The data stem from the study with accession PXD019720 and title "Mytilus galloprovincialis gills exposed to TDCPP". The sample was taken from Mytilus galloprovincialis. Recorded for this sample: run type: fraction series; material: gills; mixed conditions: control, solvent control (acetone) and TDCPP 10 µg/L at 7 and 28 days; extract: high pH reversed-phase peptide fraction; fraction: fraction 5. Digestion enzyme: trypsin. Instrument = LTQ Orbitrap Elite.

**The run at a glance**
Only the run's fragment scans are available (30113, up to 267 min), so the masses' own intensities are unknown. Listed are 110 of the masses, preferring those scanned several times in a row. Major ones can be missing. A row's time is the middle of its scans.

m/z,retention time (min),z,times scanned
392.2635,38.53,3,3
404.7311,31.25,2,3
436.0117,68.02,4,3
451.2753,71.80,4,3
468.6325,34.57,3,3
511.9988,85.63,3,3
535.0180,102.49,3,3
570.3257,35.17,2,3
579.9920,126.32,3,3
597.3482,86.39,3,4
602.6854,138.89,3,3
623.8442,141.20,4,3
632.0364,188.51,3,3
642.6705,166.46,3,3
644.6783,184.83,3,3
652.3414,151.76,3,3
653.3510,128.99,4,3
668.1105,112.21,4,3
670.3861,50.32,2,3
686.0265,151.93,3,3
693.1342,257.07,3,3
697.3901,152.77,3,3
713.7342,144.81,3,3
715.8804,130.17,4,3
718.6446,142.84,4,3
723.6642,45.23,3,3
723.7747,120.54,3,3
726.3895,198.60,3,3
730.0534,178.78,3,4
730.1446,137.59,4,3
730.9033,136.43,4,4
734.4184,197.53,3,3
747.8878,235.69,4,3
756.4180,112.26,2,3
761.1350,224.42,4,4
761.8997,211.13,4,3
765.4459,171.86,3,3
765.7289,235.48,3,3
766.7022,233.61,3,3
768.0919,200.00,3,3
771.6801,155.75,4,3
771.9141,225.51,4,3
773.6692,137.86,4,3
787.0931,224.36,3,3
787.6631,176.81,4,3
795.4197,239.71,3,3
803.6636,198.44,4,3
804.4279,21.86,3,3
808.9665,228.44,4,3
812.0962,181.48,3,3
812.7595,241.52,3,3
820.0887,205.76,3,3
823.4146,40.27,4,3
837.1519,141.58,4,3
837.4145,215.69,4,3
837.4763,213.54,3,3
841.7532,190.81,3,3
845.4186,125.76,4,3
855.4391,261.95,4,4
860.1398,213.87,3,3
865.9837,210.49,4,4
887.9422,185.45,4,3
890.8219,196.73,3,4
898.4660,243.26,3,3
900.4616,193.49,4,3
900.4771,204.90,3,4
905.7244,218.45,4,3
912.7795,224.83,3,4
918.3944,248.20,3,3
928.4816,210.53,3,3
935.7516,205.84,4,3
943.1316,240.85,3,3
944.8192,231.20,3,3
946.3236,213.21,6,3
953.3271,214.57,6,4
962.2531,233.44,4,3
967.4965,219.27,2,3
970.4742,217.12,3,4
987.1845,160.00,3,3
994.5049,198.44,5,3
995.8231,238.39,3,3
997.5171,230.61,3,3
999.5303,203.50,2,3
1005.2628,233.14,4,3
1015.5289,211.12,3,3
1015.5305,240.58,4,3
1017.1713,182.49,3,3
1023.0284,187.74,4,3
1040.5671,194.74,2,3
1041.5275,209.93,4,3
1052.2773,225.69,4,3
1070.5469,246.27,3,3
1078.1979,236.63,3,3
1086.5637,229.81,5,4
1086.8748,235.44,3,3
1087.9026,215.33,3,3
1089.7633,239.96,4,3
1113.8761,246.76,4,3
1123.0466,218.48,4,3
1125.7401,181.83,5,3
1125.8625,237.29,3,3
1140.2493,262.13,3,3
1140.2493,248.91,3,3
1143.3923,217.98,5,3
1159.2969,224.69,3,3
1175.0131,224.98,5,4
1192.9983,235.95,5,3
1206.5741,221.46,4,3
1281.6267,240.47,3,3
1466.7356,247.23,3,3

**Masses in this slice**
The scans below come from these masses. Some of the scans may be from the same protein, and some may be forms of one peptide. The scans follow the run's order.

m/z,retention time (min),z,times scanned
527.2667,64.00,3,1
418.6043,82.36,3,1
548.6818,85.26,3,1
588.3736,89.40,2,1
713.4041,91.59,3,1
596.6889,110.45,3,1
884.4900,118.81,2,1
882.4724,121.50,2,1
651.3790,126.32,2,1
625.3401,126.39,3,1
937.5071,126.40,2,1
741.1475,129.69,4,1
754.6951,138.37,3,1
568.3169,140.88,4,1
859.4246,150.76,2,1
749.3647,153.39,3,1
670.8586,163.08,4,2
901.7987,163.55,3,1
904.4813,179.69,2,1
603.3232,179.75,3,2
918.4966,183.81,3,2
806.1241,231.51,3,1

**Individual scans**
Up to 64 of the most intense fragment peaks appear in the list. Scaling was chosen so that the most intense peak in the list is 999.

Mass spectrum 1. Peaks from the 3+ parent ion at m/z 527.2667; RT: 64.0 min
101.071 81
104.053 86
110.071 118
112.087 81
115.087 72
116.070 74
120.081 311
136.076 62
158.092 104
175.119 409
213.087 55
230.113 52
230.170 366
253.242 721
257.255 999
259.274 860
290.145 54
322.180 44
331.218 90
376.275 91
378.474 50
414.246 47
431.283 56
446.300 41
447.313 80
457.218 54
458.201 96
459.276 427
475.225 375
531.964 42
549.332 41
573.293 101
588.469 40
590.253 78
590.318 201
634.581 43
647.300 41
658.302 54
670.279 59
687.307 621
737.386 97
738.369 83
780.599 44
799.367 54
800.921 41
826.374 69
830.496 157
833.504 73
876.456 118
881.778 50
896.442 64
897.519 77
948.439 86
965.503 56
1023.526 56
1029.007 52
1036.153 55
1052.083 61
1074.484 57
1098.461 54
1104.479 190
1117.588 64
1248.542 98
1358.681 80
Annotation: 175.119 [y1], 290.145 [y2], 475.225 [y4], 590.253 [y5], 687.307 [y6], 331.218 [b1], 459.276 [b2], 590.318 [b3], 737.386 [b4], 158.092 [y1-NH3], 457.218 [y4-H2O], 458.201 [y4-NH3], 670.279 [y6-NH3], 826.374 [y7-NH3], 1104.479 [y9-NH3], 573.293 [b3-NH3], 876.456 [b5-NH3], 431.283 [a2], 101.071 [imm Q], 104.053 [imm M], 112.087 [imm R-NH3], 120.081 [imm F], 230.170 [whole tag]
Peptide call: [+229.1629]-TQMFRPDQGDR (prob. 0.99)
Protein: Collagen, type VI, alpha (MGAL_10B022863, A0A8B6H779)

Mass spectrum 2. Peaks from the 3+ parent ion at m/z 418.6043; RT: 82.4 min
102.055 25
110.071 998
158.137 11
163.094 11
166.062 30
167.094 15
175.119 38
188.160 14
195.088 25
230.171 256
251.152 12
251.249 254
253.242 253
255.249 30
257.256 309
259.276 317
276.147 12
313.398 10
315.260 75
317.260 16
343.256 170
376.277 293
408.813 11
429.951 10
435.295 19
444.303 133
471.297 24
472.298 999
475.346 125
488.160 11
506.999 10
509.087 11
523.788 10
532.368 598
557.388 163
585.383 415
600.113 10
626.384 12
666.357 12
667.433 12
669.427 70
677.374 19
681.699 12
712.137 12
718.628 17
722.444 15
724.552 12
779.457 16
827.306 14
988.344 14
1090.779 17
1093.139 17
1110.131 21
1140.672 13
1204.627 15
Annotation: 376.277 [y1], 475.346 [y2], 532.368 [y3], 669.427 [y4], 343.256 [b1], 472.298 [b2], 585.383 [b3], 722.444 [b4], 779.457 [b5], 315.260 [a1], 444.303 [a2], 557.388 [a3], 167.094 [internal-HG-CO], 195.088 [internal-HG], 251.152 [internal-IH], 102.055 [imm E], 110.071 [imm H], 230.171 [whole tag]
Peptide call: [+229.1629]-IEIHGVK[+229.1629] (prob. 0.99)
Protein: Phosphoinositide phospholipase C (MGAL_10B037915, A0A8B6FRC2)

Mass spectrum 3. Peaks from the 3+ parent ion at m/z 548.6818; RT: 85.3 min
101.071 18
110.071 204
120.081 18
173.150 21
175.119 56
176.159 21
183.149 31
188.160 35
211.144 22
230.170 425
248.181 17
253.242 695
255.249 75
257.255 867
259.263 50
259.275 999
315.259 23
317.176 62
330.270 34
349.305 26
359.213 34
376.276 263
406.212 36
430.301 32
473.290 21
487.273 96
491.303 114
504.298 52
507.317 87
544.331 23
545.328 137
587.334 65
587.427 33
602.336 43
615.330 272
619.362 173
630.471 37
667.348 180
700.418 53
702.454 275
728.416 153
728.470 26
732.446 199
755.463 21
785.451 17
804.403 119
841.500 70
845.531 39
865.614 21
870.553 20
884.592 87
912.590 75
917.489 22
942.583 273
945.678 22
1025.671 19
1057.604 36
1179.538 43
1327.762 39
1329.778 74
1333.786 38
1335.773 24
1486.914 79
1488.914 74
Annotation: 376.276 [y1], 491.303 [y2], 619.362 [y3], 732.446 [y4], 845.531 [y5], 942.583 [y6], 1057.604 [y7], 587.427 [b1], 702.454 [b2], 912.590 [b4], 1025.671 [b5], 473.290 [y2-H2O], 602.336 [y3-NH3], 884.592 [a4], 101.071 [imm Q], 230.170 [whole tag]
Peptide call: [+229.1629]-K[+229.1629]DPILQDK[+229.1629] (prob. 0.99)
Protein: Alpha-galactosidase (MGAL_10B030164, A0A8B6FIB0)

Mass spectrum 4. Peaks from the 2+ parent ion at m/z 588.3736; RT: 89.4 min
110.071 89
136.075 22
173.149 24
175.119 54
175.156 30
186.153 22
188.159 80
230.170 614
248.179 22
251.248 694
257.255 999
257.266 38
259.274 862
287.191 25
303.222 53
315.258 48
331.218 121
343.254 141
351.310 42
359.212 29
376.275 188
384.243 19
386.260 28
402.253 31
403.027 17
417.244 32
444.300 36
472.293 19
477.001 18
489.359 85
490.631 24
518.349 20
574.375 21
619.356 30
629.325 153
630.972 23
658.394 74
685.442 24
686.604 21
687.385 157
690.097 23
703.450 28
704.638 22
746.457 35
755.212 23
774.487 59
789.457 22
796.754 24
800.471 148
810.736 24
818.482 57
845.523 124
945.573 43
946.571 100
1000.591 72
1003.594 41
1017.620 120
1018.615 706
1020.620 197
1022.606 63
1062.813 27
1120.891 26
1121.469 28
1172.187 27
Annotation: 376.275 [y1], 489.359 [y2], 703.450 [y4], 774.487 [y5], 845.523 [y6], 331.218 [b1], 402.253 [b2], 687.385 [b5], 800.471 [b6], 685.442 [y4-H2O], 384.243 [b2-H2O], 303.222 [a1], 230.170 [whole tag]
Peptide call: [+229.1629]-TAADVLK[+229.1629] (prob. 0.90)
Protein: Collagen, type VI, alpha (MGAL_10B022863, A0A8B6H779)

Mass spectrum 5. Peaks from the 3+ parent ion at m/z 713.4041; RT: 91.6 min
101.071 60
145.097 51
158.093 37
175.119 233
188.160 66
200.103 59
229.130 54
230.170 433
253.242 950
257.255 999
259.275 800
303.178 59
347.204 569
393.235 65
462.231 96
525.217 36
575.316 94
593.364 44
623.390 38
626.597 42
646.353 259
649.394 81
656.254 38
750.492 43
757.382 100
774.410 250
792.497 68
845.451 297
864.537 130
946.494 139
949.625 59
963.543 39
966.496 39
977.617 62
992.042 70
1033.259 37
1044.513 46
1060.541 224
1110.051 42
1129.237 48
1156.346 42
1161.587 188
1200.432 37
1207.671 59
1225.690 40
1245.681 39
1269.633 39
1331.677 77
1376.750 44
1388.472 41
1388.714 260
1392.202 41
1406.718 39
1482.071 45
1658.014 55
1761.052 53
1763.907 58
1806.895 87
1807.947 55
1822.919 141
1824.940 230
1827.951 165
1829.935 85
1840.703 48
Annotation: 175.119 [y1], 347.204 [y3], 462.231 [y4], 575.316 [y5], 646.353 [y6], 774.410 [y7], 845.451 [y8], 946.494 [y9], 1060.541 [y10], 1161.587 [y11], 1388.714 [y14], 393.235 [b1], 750.492 [b2], 864.537 [b4], 977.617 [b5], 158.093 [y1-NH3], 229.130 [y2-NH3], 757.382 [y7-NH3], 949.625 [a5], 101.071 [imm Q], 230.170 [whole tag]
Peptide call: [+229.1629]-YK[+229.1629]GGITNTAQAIDTAR (prob. 0.99)
Protein: Collagen, type VI, alpha (MGAL_10B022863, A0A8B6H779)

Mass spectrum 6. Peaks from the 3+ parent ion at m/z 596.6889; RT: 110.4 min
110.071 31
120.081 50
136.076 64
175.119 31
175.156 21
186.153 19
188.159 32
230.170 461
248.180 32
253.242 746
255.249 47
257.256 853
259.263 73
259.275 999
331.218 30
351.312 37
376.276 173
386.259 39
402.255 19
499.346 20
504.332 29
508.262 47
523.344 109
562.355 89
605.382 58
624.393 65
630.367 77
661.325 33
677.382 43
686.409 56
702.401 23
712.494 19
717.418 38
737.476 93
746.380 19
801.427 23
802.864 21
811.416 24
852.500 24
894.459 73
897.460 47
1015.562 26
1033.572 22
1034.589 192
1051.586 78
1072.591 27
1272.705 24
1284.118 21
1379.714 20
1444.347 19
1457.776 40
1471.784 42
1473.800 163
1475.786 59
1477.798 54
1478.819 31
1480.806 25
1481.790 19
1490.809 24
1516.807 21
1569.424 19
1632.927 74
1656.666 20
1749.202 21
Annotation: 376.276 [y1], 523.344 [y2], 624.393 [y3], 737.476 [y4], 852.500 [y5], 1015.562 [y6], 1072.591 [y7], 1051.586 [b5], 1033.572 [b5-H2O], 331.218 [a1], 120.081 [imm F], 136.076 [imm Y], 230.170 [whole tag]
Peptide call: [+229.1629]-EK[+229.1629]GYDLTFK[+229.1629] (prob. 0.90)
Protein: Dolichyl-diphosphooligosaccharide--protein glycosyltransferase 48 kDa subunit (MGAL_10B064846, A0A8B6EYM9)

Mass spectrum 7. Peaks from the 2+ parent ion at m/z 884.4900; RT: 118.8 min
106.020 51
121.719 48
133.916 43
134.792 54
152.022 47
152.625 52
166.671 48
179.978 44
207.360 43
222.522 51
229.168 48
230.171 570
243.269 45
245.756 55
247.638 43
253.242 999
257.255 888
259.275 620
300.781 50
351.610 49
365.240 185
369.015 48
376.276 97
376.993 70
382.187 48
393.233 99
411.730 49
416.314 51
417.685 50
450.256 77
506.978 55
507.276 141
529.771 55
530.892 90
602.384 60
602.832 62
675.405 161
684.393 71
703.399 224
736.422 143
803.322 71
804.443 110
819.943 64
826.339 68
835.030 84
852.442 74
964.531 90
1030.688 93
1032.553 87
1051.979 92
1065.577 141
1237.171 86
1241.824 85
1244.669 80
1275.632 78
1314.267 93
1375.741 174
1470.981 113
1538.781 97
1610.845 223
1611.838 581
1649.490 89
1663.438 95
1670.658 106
Annotation: 376.276 [y1], 736.422 [y4], 964.531 [y6], 1065.577 [y7], 1375.741 [y11], 393.233 [b1], 450.256 [b2], 507.276 [b3], 703.399 [b5], 804.443 [b6], 1032.553 [b8], 1244.669 [y9-NH3], 1275.632 [b10-H2O], 365.240 [a1], 675.405 [a5], 230.171 [whole tag]
Peptide call: [+229.1629]-YGGPVTIDC[+57.0215]TVK[+229.1629] (prob. 0.99)
Protein: Collagen, type VI, alpha (MGAL_10B022863, A0A8B6H779)

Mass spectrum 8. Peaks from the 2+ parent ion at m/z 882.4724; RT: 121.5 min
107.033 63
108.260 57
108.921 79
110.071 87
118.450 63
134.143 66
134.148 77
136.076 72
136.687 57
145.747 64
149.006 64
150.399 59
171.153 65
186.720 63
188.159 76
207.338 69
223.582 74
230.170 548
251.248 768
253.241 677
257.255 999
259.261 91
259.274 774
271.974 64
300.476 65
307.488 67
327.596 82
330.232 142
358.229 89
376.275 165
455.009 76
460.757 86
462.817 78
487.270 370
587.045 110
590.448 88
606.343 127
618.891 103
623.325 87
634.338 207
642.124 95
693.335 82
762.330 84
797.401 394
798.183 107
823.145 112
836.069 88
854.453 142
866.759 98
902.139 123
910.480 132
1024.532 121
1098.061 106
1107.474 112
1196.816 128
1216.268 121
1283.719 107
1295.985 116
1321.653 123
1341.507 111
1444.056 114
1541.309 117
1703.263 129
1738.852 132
Annotation: 376.275 [y1], 854.453 [y5], 358.229 [b1], 487.270 [b2], 634.338 [b3], 797.401 [b4], 910.480 [b5], 1024.532 [b6], 330.232 [a1], 606.343 [a3], 136.076 [imm Y], 230.170 [whole tag]
Peptide call: [+229.1629]-QEFYLNSYNK[+229.1629] (prob. 0.99)
Protein: Collagen, type VI, alpha (MGAL_10B022863, A0A8B6H779)

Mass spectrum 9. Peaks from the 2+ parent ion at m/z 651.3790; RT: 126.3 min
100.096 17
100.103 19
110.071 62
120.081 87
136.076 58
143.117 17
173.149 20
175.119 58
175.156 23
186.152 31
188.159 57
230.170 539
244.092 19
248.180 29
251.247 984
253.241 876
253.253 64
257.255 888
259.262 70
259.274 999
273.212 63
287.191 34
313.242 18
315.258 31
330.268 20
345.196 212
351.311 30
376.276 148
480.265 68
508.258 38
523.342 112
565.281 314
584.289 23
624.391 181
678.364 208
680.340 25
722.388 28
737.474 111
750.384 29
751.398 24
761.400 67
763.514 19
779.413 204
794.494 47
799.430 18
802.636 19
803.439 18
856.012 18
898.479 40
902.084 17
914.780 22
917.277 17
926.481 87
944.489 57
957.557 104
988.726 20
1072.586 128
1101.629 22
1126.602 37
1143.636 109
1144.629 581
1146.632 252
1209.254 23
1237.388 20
Compared with scan 6, this peptide measures about 486.30 Da lighter. Shared peaks include that scan's y1, y2, y3 and y4. Shifted by that mass: that scan's b5 to 565.281 (b3 here).
Annotation: 376.276 [y1], 523.342 [y2], 624.391 [y3], 737.474 [y4], 287.191 [b1], 565.281 [b3], 678.364 [b4], 779.413 [b5], 926.481 [b6], 761.400 [b5-H2O], 120.081 [imm F], 136.076 [imm Y], 230.170 [whole tag]
Peptide call: [+229.1629]-GYDLTFK[+229.1629] (prob. 0.95)
Protein: Dolichyl-diphosphooligosaccharide--protein glycosyltransferase 48 kDa subunit (MGAL_10B064846, A0A8B6EYM9)

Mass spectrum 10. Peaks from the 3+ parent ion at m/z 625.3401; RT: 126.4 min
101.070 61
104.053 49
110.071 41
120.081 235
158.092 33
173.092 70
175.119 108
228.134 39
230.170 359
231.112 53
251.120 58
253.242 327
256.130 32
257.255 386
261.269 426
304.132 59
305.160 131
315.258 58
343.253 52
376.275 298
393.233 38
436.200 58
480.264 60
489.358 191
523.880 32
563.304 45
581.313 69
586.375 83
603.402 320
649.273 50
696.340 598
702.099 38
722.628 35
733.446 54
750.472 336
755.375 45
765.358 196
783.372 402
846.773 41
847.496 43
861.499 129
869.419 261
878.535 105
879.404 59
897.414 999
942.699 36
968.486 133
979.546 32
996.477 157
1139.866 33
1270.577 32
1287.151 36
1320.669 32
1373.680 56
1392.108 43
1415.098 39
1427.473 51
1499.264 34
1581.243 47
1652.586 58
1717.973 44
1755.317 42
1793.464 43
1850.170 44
Annotation: 376.275 [y1], 489.358 [y2], 603.402 [y3], 750.472 [y4], 878.535 [y5], 393.233 [b1], 480.264 [b2], 581.313 [b3], 696.340 [b4], 783.372 [b5], 897.414 [b6], 996.477 [b7], 586.375 [y3-NH3], 733.446 [y4-NH3], 861.499 [y5-NH3], 563.304 [b3-H2O], 765.358 [b5-H2O], 879.404 [b6-H2O], 755.375 [a5], 869.419 [a6], 968.486 [a7], 228.134 [internal-VQ], 101.070 [imm Q], 120.081 [imm F], 230.170 [whole tag]
Peptide call: [+229.1629]-YSTDSNVQFNLK[+229.1629] (prob. 0.99)
Protein: Collagen, type VI, alpha (MGAL_10B022863, A0A8B6H779)

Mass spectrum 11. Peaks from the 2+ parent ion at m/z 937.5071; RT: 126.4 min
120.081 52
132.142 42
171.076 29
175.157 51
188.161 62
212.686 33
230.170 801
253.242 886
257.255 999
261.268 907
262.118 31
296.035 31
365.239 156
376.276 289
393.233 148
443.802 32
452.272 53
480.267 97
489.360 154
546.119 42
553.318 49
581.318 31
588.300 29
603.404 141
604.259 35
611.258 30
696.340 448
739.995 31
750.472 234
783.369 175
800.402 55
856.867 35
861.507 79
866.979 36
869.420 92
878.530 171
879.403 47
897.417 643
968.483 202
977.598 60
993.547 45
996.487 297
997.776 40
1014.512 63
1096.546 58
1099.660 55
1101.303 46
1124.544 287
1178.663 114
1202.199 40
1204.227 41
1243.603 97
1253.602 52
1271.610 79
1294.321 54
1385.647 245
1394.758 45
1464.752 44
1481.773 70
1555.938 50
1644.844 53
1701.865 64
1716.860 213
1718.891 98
The same neutral mass as scan 10, in a different charge state and at about the same time. The peaks in common include scan 10's b5, b6, b7, y1, y2, y3, y4 and y5.
Annotation: 376.276 [y1], 489.360 [y2], 603.404 [y3], 750.472 [y4], 878.530 [y5], 977.598 [y6], 1178.663 [y8], 1394.758 [y10], 1481.773 [y11], 393.233 [b1], 480.267 [b2], 581.318 [b3], 696.340 [b4], 783.369 [b5], 897.417 [b6], 996.487 [b7], 1124.544 [b8], 1271.610 [b9], 1385.647 [b10], 861.507 [y5-NH3], 1464.752 [y11-NH3], 879.403 [b6-H2O], 1253.602 [b9-H2O], 365.239 [a1], 452.272 [a2], 553.318 [a3], 869.420 [a6], 968.483 [a7], 1096.546 [a8], 262.118 [internal-FN], 120.081 [imm F], 230.170 [whole tag]
Peptide call: [+229.1629]-YSTDSNVQFNLK[+229.1629] (prob. 0.99)
Protein: Collagen, type VI, alpha (MGAL_10B022863, A0A8B6H779)

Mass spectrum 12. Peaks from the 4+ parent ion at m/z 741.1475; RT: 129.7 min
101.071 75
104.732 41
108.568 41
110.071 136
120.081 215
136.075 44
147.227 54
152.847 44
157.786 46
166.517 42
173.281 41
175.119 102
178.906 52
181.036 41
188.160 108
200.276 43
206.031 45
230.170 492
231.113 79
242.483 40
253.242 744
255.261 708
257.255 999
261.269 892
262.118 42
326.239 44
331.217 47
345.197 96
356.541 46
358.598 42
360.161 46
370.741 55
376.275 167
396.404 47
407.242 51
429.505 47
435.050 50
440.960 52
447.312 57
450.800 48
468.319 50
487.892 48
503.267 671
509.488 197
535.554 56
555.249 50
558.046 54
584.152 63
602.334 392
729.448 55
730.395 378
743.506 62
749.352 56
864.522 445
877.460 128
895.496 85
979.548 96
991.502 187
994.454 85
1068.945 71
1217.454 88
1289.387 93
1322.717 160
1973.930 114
Annotation: 175.119 [y1], 864.522 [y6], 979.548 [y7], 331.217 [b1], 503.267 [b3], 602.334 [b4], 730.395 [b5], 877.460 [b6], 991.502 [b7], 101.071 [imm Q], 120.081 [imm F], 136.075 [imm Y], 230.170 [whole tag]
Peptide call: [+229.1629]-TGDVQFNLQDYDK[+229.1629]N[+0.9840]GAGFK[+229.1629]R (prob. 0.85)
Protein: Collagen, type VI, alpha (MGAL_10B022863, A0A8B6H779)

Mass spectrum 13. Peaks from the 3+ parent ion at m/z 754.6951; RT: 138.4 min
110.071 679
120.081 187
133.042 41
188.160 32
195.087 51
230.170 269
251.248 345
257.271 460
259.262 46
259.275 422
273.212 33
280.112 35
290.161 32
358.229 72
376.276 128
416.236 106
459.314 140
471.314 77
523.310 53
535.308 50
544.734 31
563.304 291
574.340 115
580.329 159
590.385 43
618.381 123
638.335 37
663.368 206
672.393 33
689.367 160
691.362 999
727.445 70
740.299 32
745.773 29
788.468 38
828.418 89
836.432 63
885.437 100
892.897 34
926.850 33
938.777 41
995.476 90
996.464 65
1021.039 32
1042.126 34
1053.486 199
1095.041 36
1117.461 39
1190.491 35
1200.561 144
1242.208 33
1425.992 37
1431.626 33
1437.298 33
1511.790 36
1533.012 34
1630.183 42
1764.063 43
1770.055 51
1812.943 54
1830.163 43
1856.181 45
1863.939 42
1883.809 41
Annotation: 376.276 [y1], 523.310 [y2], 638.335 [y3], 416.236 [b2], 563.304 [b3], 691.362 [b4], 828.418 [b5], 885.437 [b6], 459.314 [y2-CH4SO], 574.340 [y3-CH4SO], 689.367 [y4-CH4SO], 836.432 [y5-CH4SO], 996.464 [y6-CH4SO], 1053.486 [y7-CH4SO], 1200.561 [y8-CH4SO], 535.308 [a3], 663.368 [a4], 110.071 [imm H], 120.081 [imm F], 133.042 [imm C(cam)], 230.170 [whole tag]
Peptide call: [+229.1629]-GEFQHGLFGC[+57.0215]FDDM[+15.9949]K[+229.1629] (prob. 0.99)
Protein: Uncharacterized protein (MGAL_10B061563, A0A8B6DSU5)

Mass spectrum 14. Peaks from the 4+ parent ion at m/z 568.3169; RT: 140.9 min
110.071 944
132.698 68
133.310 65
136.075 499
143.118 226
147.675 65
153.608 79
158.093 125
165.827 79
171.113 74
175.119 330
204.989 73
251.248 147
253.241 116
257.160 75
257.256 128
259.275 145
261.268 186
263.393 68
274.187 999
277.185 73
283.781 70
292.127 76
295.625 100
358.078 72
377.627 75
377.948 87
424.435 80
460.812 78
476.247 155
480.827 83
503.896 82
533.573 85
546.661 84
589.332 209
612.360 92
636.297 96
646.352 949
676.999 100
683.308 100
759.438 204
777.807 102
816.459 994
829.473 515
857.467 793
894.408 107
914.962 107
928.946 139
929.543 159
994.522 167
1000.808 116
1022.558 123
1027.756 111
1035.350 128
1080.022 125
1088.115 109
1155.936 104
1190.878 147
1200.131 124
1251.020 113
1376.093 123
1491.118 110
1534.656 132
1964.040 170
Annotation: 175.119 [y1], 274.187 [y2], 476.247 [y4], 589.332 [y5], 646.352 [y6], 759.438 [y7], 816.459 [y8], 929.543 [y9], 857.467 [b6], 994.522 [b7], 158.093 [y1-NH3], 257.160 [y2-NH3], 829.473 [a6], 143.118 [internal-GI-CO], 171.113 [internal-GI], 110.071 [imm H], 136.075 [imm Y]
Peptide call: [+229.1629]-ARDDGIHIYAIGIGLSDVR (prob. 0.99)
Protein: Collagen, type VI, alpha (MGAL_10B022863, A0A8B6H779)

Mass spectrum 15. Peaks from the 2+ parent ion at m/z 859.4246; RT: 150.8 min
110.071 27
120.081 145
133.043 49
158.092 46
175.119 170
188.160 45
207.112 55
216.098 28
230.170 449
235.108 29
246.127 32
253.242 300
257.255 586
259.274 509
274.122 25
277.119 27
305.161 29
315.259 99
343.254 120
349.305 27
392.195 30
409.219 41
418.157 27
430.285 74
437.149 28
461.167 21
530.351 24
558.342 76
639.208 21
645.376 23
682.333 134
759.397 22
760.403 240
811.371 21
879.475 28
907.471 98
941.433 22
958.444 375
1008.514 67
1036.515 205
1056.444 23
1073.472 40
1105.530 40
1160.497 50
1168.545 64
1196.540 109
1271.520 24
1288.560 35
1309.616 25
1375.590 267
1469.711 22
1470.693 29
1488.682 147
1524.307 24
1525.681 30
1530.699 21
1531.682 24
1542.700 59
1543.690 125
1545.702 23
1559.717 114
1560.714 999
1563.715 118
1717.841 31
Annotation: 175.119 [y1], 409.219 [y3], 682.333 [y5], 811.371 [y6], 958.444 [y7], 1073.472 [y8], 1160.497 [y9], 1288.560 [y10], 1375.590 [y11], 343.254 [b1], 430.285 [b2], 558.342 [b3], 645.376 [b4], 760.403 [b5], 907.471 [b6], 1036.515 [b7], 1196.540 [b8], 1309.616 [b9], 158.092 [y1-NH3], 305.161 [y2-NH3], 392.195 [y3-NH3], 1056.444 [y8-NH3], 315.259 [a1], 530.351 [a3], 879.475 [a6], 1008.514 [a7], 1168.545 [a8], 1717.841 [p], 418.157 [internal-SQSD], 437.149 [internal-FEC[+57.0215]], 120.081 [imm F], 133.043 [imm C(cam)], 230.170 [whole tag]
Peptide call: [+229.1629]-LSQSDFEC[+57.0215]ISFR (prob. 0.99)
Protein: Alpha-galactosidase (MGAL_10B030164, A0A8B6FIB0)

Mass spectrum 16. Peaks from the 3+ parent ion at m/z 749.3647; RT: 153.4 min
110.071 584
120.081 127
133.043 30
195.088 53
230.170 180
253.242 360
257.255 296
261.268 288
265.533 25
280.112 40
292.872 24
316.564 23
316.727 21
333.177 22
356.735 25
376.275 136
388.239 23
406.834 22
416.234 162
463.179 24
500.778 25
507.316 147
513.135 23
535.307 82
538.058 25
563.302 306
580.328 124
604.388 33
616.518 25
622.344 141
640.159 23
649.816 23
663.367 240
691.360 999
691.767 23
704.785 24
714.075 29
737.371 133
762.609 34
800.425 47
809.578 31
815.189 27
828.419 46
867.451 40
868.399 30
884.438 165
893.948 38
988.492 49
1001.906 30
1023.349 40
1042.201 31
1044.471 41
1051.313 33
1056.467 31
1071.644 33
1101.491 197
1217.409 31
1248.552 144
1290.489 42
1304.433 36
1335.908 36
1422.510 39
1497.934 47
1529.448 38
Relative to scan 13, the neutral mass is about 15.99 Da lighter. Recurring here: that scan's b2, b3, b4, b5 and y1. Moved by the same mass: scan 13's y2 to 507.316, y3 to 622.344.
Annotation: 376.275 [y1], 507.316 [y2], 622.344 [y3], 737.371 [y4], 884.438 [y5], 1044.471 [y6], 1101.491 [y7], 1248.552 [y8], 416.234 [b2], 563.302 [b3], 691.360 [b4], 828.419 [b5], 388.239 [a2], 535.307 [a3], 663.367 [a4], 800.425 [a5], 195.088 [internal-HG], 110.071 [imm H], 120.081 [imm F], 133.043 [imm C(cam)], 230.170 [whole tag]
Peptide call: [+229.1629]-GEFQHGLFGC[+57.0215]FDDMK[+229.1629] (prob. 0.99)
Protein: Uncharacterized protein (MGAL_10B061563, A0A8B6DSU5)

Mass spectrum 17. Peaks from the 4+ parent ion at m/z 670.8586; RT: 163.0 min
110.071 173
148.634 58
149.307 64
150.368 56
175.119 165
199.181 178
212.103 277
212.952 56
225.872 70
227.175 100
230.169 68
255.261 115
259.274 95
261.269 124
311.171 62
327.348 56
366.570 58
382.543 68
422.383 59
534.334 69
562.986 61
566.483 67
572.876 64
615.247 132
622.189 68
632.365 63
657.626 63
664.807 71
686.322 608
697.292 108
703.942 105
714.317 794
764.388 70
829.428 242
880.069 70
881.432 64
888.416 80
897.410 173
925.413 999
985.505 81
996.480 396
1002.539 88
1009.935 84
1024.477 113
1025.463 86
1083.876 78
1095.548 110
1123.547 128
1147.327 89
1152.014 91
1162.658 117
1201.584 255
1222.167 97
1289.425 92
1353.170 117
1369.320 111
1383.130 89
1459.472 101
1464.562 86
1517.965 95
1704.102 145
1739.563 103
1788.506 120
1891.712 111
Annotation: 175.119 [y1], 1002.539 [y9], 615.247 [b6], 714.317 [b7], 925.413 [b9], 1024.477 [b10], 1123.547 [b11], 829.428 [y7-NH3], 1201.584 [y11-NH3], 697.292 [b7-NH3], 686.322 [a7], 897.410 [a9], 996.480 [a10], 1095.548 [a11], 311.171 [internal-VPN]
Peptide call: NGDRDGVPNVVIILTDGVSNINSRR (prob. 0.45); else NGDRDGVPNVVLILTDGVSNINSRR (prob. 0.45)
The I/L forms fit the peaks equally well.
Protein: Collagen, type VI, alpha (MGAL_10B022863, A0A8B6H779)

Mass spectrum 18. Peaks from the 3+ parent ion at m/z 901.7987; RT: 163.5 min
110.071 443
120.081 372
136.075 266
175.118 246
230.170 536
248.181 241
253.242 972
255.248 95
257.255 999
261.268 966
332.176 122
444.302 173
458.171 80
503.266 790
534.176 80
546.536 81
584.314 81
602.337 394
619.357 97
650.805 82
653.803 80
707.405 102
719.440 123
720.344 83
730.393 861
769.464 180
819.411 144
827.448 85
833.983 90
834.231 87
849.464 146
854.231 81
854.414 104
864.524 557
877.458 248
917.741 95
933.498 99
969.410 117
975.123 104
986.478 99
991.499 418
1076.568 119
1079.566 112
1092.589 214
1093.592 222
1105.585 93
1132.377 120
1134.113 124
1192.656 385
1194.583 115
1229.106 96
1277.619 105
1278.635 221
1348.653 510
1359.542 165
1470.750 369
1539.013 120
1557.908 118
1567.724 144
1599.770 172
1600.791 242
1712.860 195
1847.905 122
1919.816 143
Annotation: 175.118 [y1], 864.524 [y6], 1093.592 [y8], 1192.656 [y9], 1470.750 [y11], 1599.770 [y12], 1712.860 [y13], 503.266 [b3], 602.337 [b4], 730.393 [b5], 877.458 [b6], 991.499 [b7], 1348.653 [b10], 719.440 [y4-NH3], 1076.568 [y8-NH3], 584.314 [b4-H2O], 849.464 [a6], 120.081 [imm F], 136.075 [imm Y], 230.170 [whole tag]
Peptide call: [+229.1629]-TGDVQFNLEDYVNDGAGFK[+229.1629]R (prob. 0.99)
Protein: Collagen, type VI, alpha (MGAL_10B022863, A0A8B6H779)

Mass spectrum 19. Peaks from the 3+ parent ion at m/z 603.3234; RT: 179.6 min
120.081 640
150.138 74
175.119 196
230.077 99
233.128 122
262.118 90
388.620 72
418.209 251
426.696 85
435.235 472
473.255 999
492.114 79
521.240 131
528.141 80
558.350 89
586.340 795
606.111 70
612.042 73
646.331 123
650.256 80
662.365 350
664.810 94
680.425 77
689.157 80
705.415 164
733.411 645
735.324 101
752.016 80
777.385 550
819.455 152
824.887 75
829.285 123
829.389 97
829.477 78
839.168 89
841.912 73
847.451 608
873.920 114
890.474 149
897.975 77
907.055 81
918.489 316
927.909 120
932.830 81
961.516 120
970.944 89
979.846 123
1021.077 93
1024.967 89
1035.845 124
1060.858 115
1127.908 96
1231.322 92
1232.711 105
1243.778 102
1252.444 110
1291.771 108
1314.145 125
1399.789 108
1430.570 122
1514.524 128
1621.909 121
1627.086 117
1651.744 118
Annotation: 175.119 [y1], 435.235 [y3], 662.365 [y5], 777.385 [y6], 890.474 [y7], 961.516 [y8], 473.255 [b2], 586.340 [b3], 733.411 [b4], 847.451 [b5], 918.489 [b6], 418.209 [y3-NH3], 558.350 [a3], 705.415 [a4], 819.455 [a5], 230.077 [internal-DN], 262.118 [internal-FN], 120.081 [imm F]
Peptide call: [+229.1629]-QDIFNAIDNIPYR (prob. 0.99)
Protein: Collagen, type VI, alpha (MGAL_10B022863, A0A8B6H779)

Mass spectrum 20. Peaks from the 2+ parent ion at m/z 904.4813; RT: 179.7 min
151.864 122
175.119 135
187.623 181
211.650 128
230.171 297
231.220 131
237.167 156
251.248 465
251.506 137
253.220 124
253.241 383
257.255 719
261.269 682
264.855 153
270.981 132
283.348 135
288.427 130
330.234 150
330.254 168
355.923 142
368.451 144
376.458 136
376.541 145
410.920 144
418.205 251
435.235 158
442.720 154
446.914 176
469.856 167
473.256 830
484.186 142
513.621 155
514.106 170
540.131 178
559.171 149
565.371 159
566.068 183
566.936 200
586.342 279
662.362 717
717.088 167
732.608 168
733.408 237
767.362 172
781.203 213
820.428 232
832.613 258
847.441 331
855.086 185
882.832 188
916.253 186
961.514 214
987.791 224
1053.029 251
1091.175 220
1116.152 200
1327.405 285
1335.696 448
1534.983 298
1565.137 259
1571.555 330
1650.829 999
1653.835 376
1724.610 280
Same neutral mass as scan 19, at another charge and at about the same time. Shared peaks include scan 19's b2, b3, b4, y1, y3, y5 and y8.
Annotation: 175.119 [y1], 435.235 [y3], 662.362 [y5], 961.514 [y8], 1335.696 [y11], 473.256 [b2], 586.342 [b3], 733.408 [b4], 418.205 [y3-NH3], 330.234 [a1], 230.171 [whole tag]
Peptide call: [+229.1629]-QDIFNAIDNIPYR (prob. 0.99)
Protein: Collagen, type VI, alpha (MGAL_10B022863, A0A8B6H779)

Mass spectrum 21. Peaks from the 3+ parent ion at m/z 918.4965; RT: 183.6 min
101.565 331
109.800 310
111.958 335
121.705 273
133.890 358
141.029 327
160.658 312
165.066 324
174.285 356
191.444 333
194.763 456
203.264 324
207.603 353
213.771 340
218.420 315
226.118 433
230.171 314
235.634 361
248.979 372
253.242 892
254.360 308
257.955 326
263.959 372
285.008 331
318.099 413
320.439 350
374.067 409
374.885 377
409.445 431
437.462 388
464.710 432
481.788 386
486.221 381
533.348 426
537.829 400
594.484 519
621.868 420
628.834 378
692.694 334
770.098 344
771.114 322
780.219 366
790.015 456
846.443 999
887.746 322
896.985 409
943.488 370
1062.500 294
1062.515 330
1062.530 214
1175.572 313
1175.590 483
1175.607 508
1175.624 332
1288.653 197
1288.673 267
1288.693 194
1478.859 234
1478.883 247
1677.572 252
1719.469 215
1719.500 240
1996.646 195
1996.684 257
Annotation: 846.443 [y8], 1062.515 [y10], 1175.607 [y11], 1288.693 [y12], 943.488 [b7], 896.985 [y17-H2O²⁺], 230.171 [whole tag]
Peptide call: [+229.1629]-NGDRDGVPNVVIILTDGVSNINSR (prob. 0.30); else [+229.1629]-NGDRDGVPNVVLILTDGVSNINSR (prob. 0.30)
The I/L forms fit the peaks equally well.
Protein: Collagen, type VI, alpha (MGAL_10B022863, A0A8B6H779), if the peptide is right

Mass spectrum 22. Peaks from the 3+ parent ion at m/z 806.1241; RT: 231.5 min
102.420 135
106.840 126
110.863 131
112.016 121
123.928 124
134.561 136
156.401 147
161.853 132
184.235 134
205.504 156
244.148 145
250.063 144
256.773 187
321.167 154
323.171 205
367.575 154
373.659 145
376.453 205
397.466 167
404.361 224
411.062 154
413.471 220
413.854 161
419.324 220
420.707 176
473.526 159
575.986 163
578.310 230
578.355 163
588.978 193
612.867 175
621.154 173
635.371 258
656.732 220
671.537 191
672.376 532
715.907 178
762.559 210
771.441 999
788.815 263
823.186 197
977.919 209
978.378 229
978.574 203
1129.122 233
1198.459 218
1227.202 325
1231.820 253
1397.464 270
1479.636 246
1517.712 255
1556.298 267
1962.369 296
Annotation: 578.355 [y3], 635.371 [y4], 672.376 [b4], 771.441 [b5]
Peptide call: [+229.1629]-ELAEVPPQIYADLLGMAK[+229.1629] (prob. 0.60)
Protein: Collagen, type VI, alpha (MGAL_10B022863, A0A8B6H779), if the peptide is right

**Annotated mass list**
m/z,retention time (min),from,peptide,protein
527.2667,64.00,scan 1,[+229.1629]-TQMFRPDQGDR,"Collagen, type VI, alpha (A0A8B6H779)"
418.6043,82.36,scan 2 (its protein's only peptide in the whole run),[+229.1629]-IEIHGVK[+229.1629],Phosphoinositide phospholipase C (A0A8B6FRC2) (rests on one peptide)
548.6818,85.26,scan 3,[+229.1629]-K[+229.1629]DPILQDK[+229.1629],Alpha-galactosidase (A0A8B6FIB0)
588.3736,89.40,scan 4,[+229.1629]-TAADVLK[+229.1629],"Collagen, type VI, alpha (A0A8B6H779)"
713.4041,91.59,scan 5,[+229.1629]-YK[+229.1629]GGITNTAQAIDTAR,"Collagen, type VI, alpha (A0A8B6H779)"
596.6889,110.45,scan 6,[+229.1629]-EK[+229.1629]GYDLTFK[+229.1629],Dolichyl-diphosphooligosaccharide--protein glycosyltransferase 48 kDa subunit (A0A8B6EYM9)
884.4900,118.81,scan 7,[+229.1629]-YGGPVTIDC[+57.0215]TVK[+229.1629],"Collagen, type VI, alpha (A0A8B6H779)"
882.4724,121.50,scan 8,[+229.1629]-QEFYLNSYNK[+229.1629],"Collagen, type VI, alpha (A0A8B6H779)"
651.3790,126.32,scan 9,[+229.1629]-GYDLTFK[+229.1629],Dolichyl-diphosphooligosaccharide--protein glycosyltransferase 48 kDa subunit (A0A8B6EYM9)
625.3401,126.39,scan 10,[+229.1629]-YSTDSNVQFNLK[+229.1629],"Collagen, type VI, alpha (A0A8B6H779)"
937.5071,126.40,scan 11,[+229.1629]-YSTDSNVQFNLK[+229.1629],"Collagen, type VI, alpha (A0A8B6H779)"
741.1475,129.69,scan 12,[+229.1629]-TGDVQFNLQDYDK[+229.1629]N[+0.9840]GAGFK[+229.1629]R,"Collagen, type VI, alpha (A0A8B6H779)"
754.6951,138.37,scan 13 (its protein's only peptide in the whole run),[+229.1629]-GEFQHGLFGC[+57.0215]FDDM[+15.9949]K[+229.1629],Uncharacterized protein (A0A8B6DSU5) (rests on one peptide)
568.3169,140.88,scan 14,[+229.1629]-ARDDGIHIYAIGIGLSDVR,"Collagen, type VI, alpha (A0A8B6H779)"
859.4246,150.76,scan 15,[+229.1629]-LSQSDFEC[+57.0215]ISFR,Alpha-galactosidase (A0A8B6FIB0)
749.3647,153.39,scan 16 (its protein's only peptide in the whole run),[+229.1629]-GEFQHGLFGC[+57.0215]FDDMK[+229.1629],Uncharacterized protein (A0A8B6DSU5) (rests on one peptide)
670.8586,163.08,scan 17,NGDRDGVPNVVIILTDGVSNINSRR (I or L uncertain),"Collagen, type VI, alpha (A0A8B6H779)"
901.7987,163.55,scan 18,[+229.1629]-TGDVQFNLEDYVNDGAGFK[+229.1629]R,"Collagen, type VI, alpha (A0A8B6H779)"
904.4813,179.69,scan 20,[+229.1629]-QDIFNAIDNIPYR,"Collagen, type VI, alpha (A0A8B6H779)"
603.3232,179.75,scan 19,[+229.1629]-QDIFNAIDNIPYR,"Collagen, type VI, alpha (A0A8B6H779)"
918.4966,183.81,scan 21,[+229.1629]-NGDRDGVPNVVIILTDGVSNINSR (only a guess),"Collagen, type VI, alpha (A0A8B6H779), if the peptide is right"
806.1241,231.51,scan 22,[+229.1629]-ELAEVPPQIYADLLGMAK[+229.1629] (uncertain),"Collagen, type VI, alpha (A0A8B6H779), if the peptide is right"

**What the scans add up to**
- Scans 1, 4, 5, 7, 8, 10, 11, 12, 14, 17, 18, 19 and 20: 11 peptides of Collagen, type VI, alpha (MGAL_10B022863, A0A8B6H779). These scans cover residues 2136-2148, 2170-2194, 2736-2747, 2764-2790, 3503-3514, 4536-4554, 4744-4763, 4965-4984, 5412-5421 and 6347-6353 of its 6443 residues. Scans 21 and 22 may belong here too.
- Scans 3 and 15: 2 peptides of Alpha-galactosidase (MGAL_10B030164, A0A8B6FIB0). These scans cover residues 61-72 and 118-125 of its 595 residues.
- Scans 6 and 9: 2 peptides of Dolichyl-diphosphooligosaccharide--protein glycosyltransferase 48 kDa subunit (MGAL_10B064846, A0A8B6EYM9). These scans cover residues 49-57 of its 447 residues.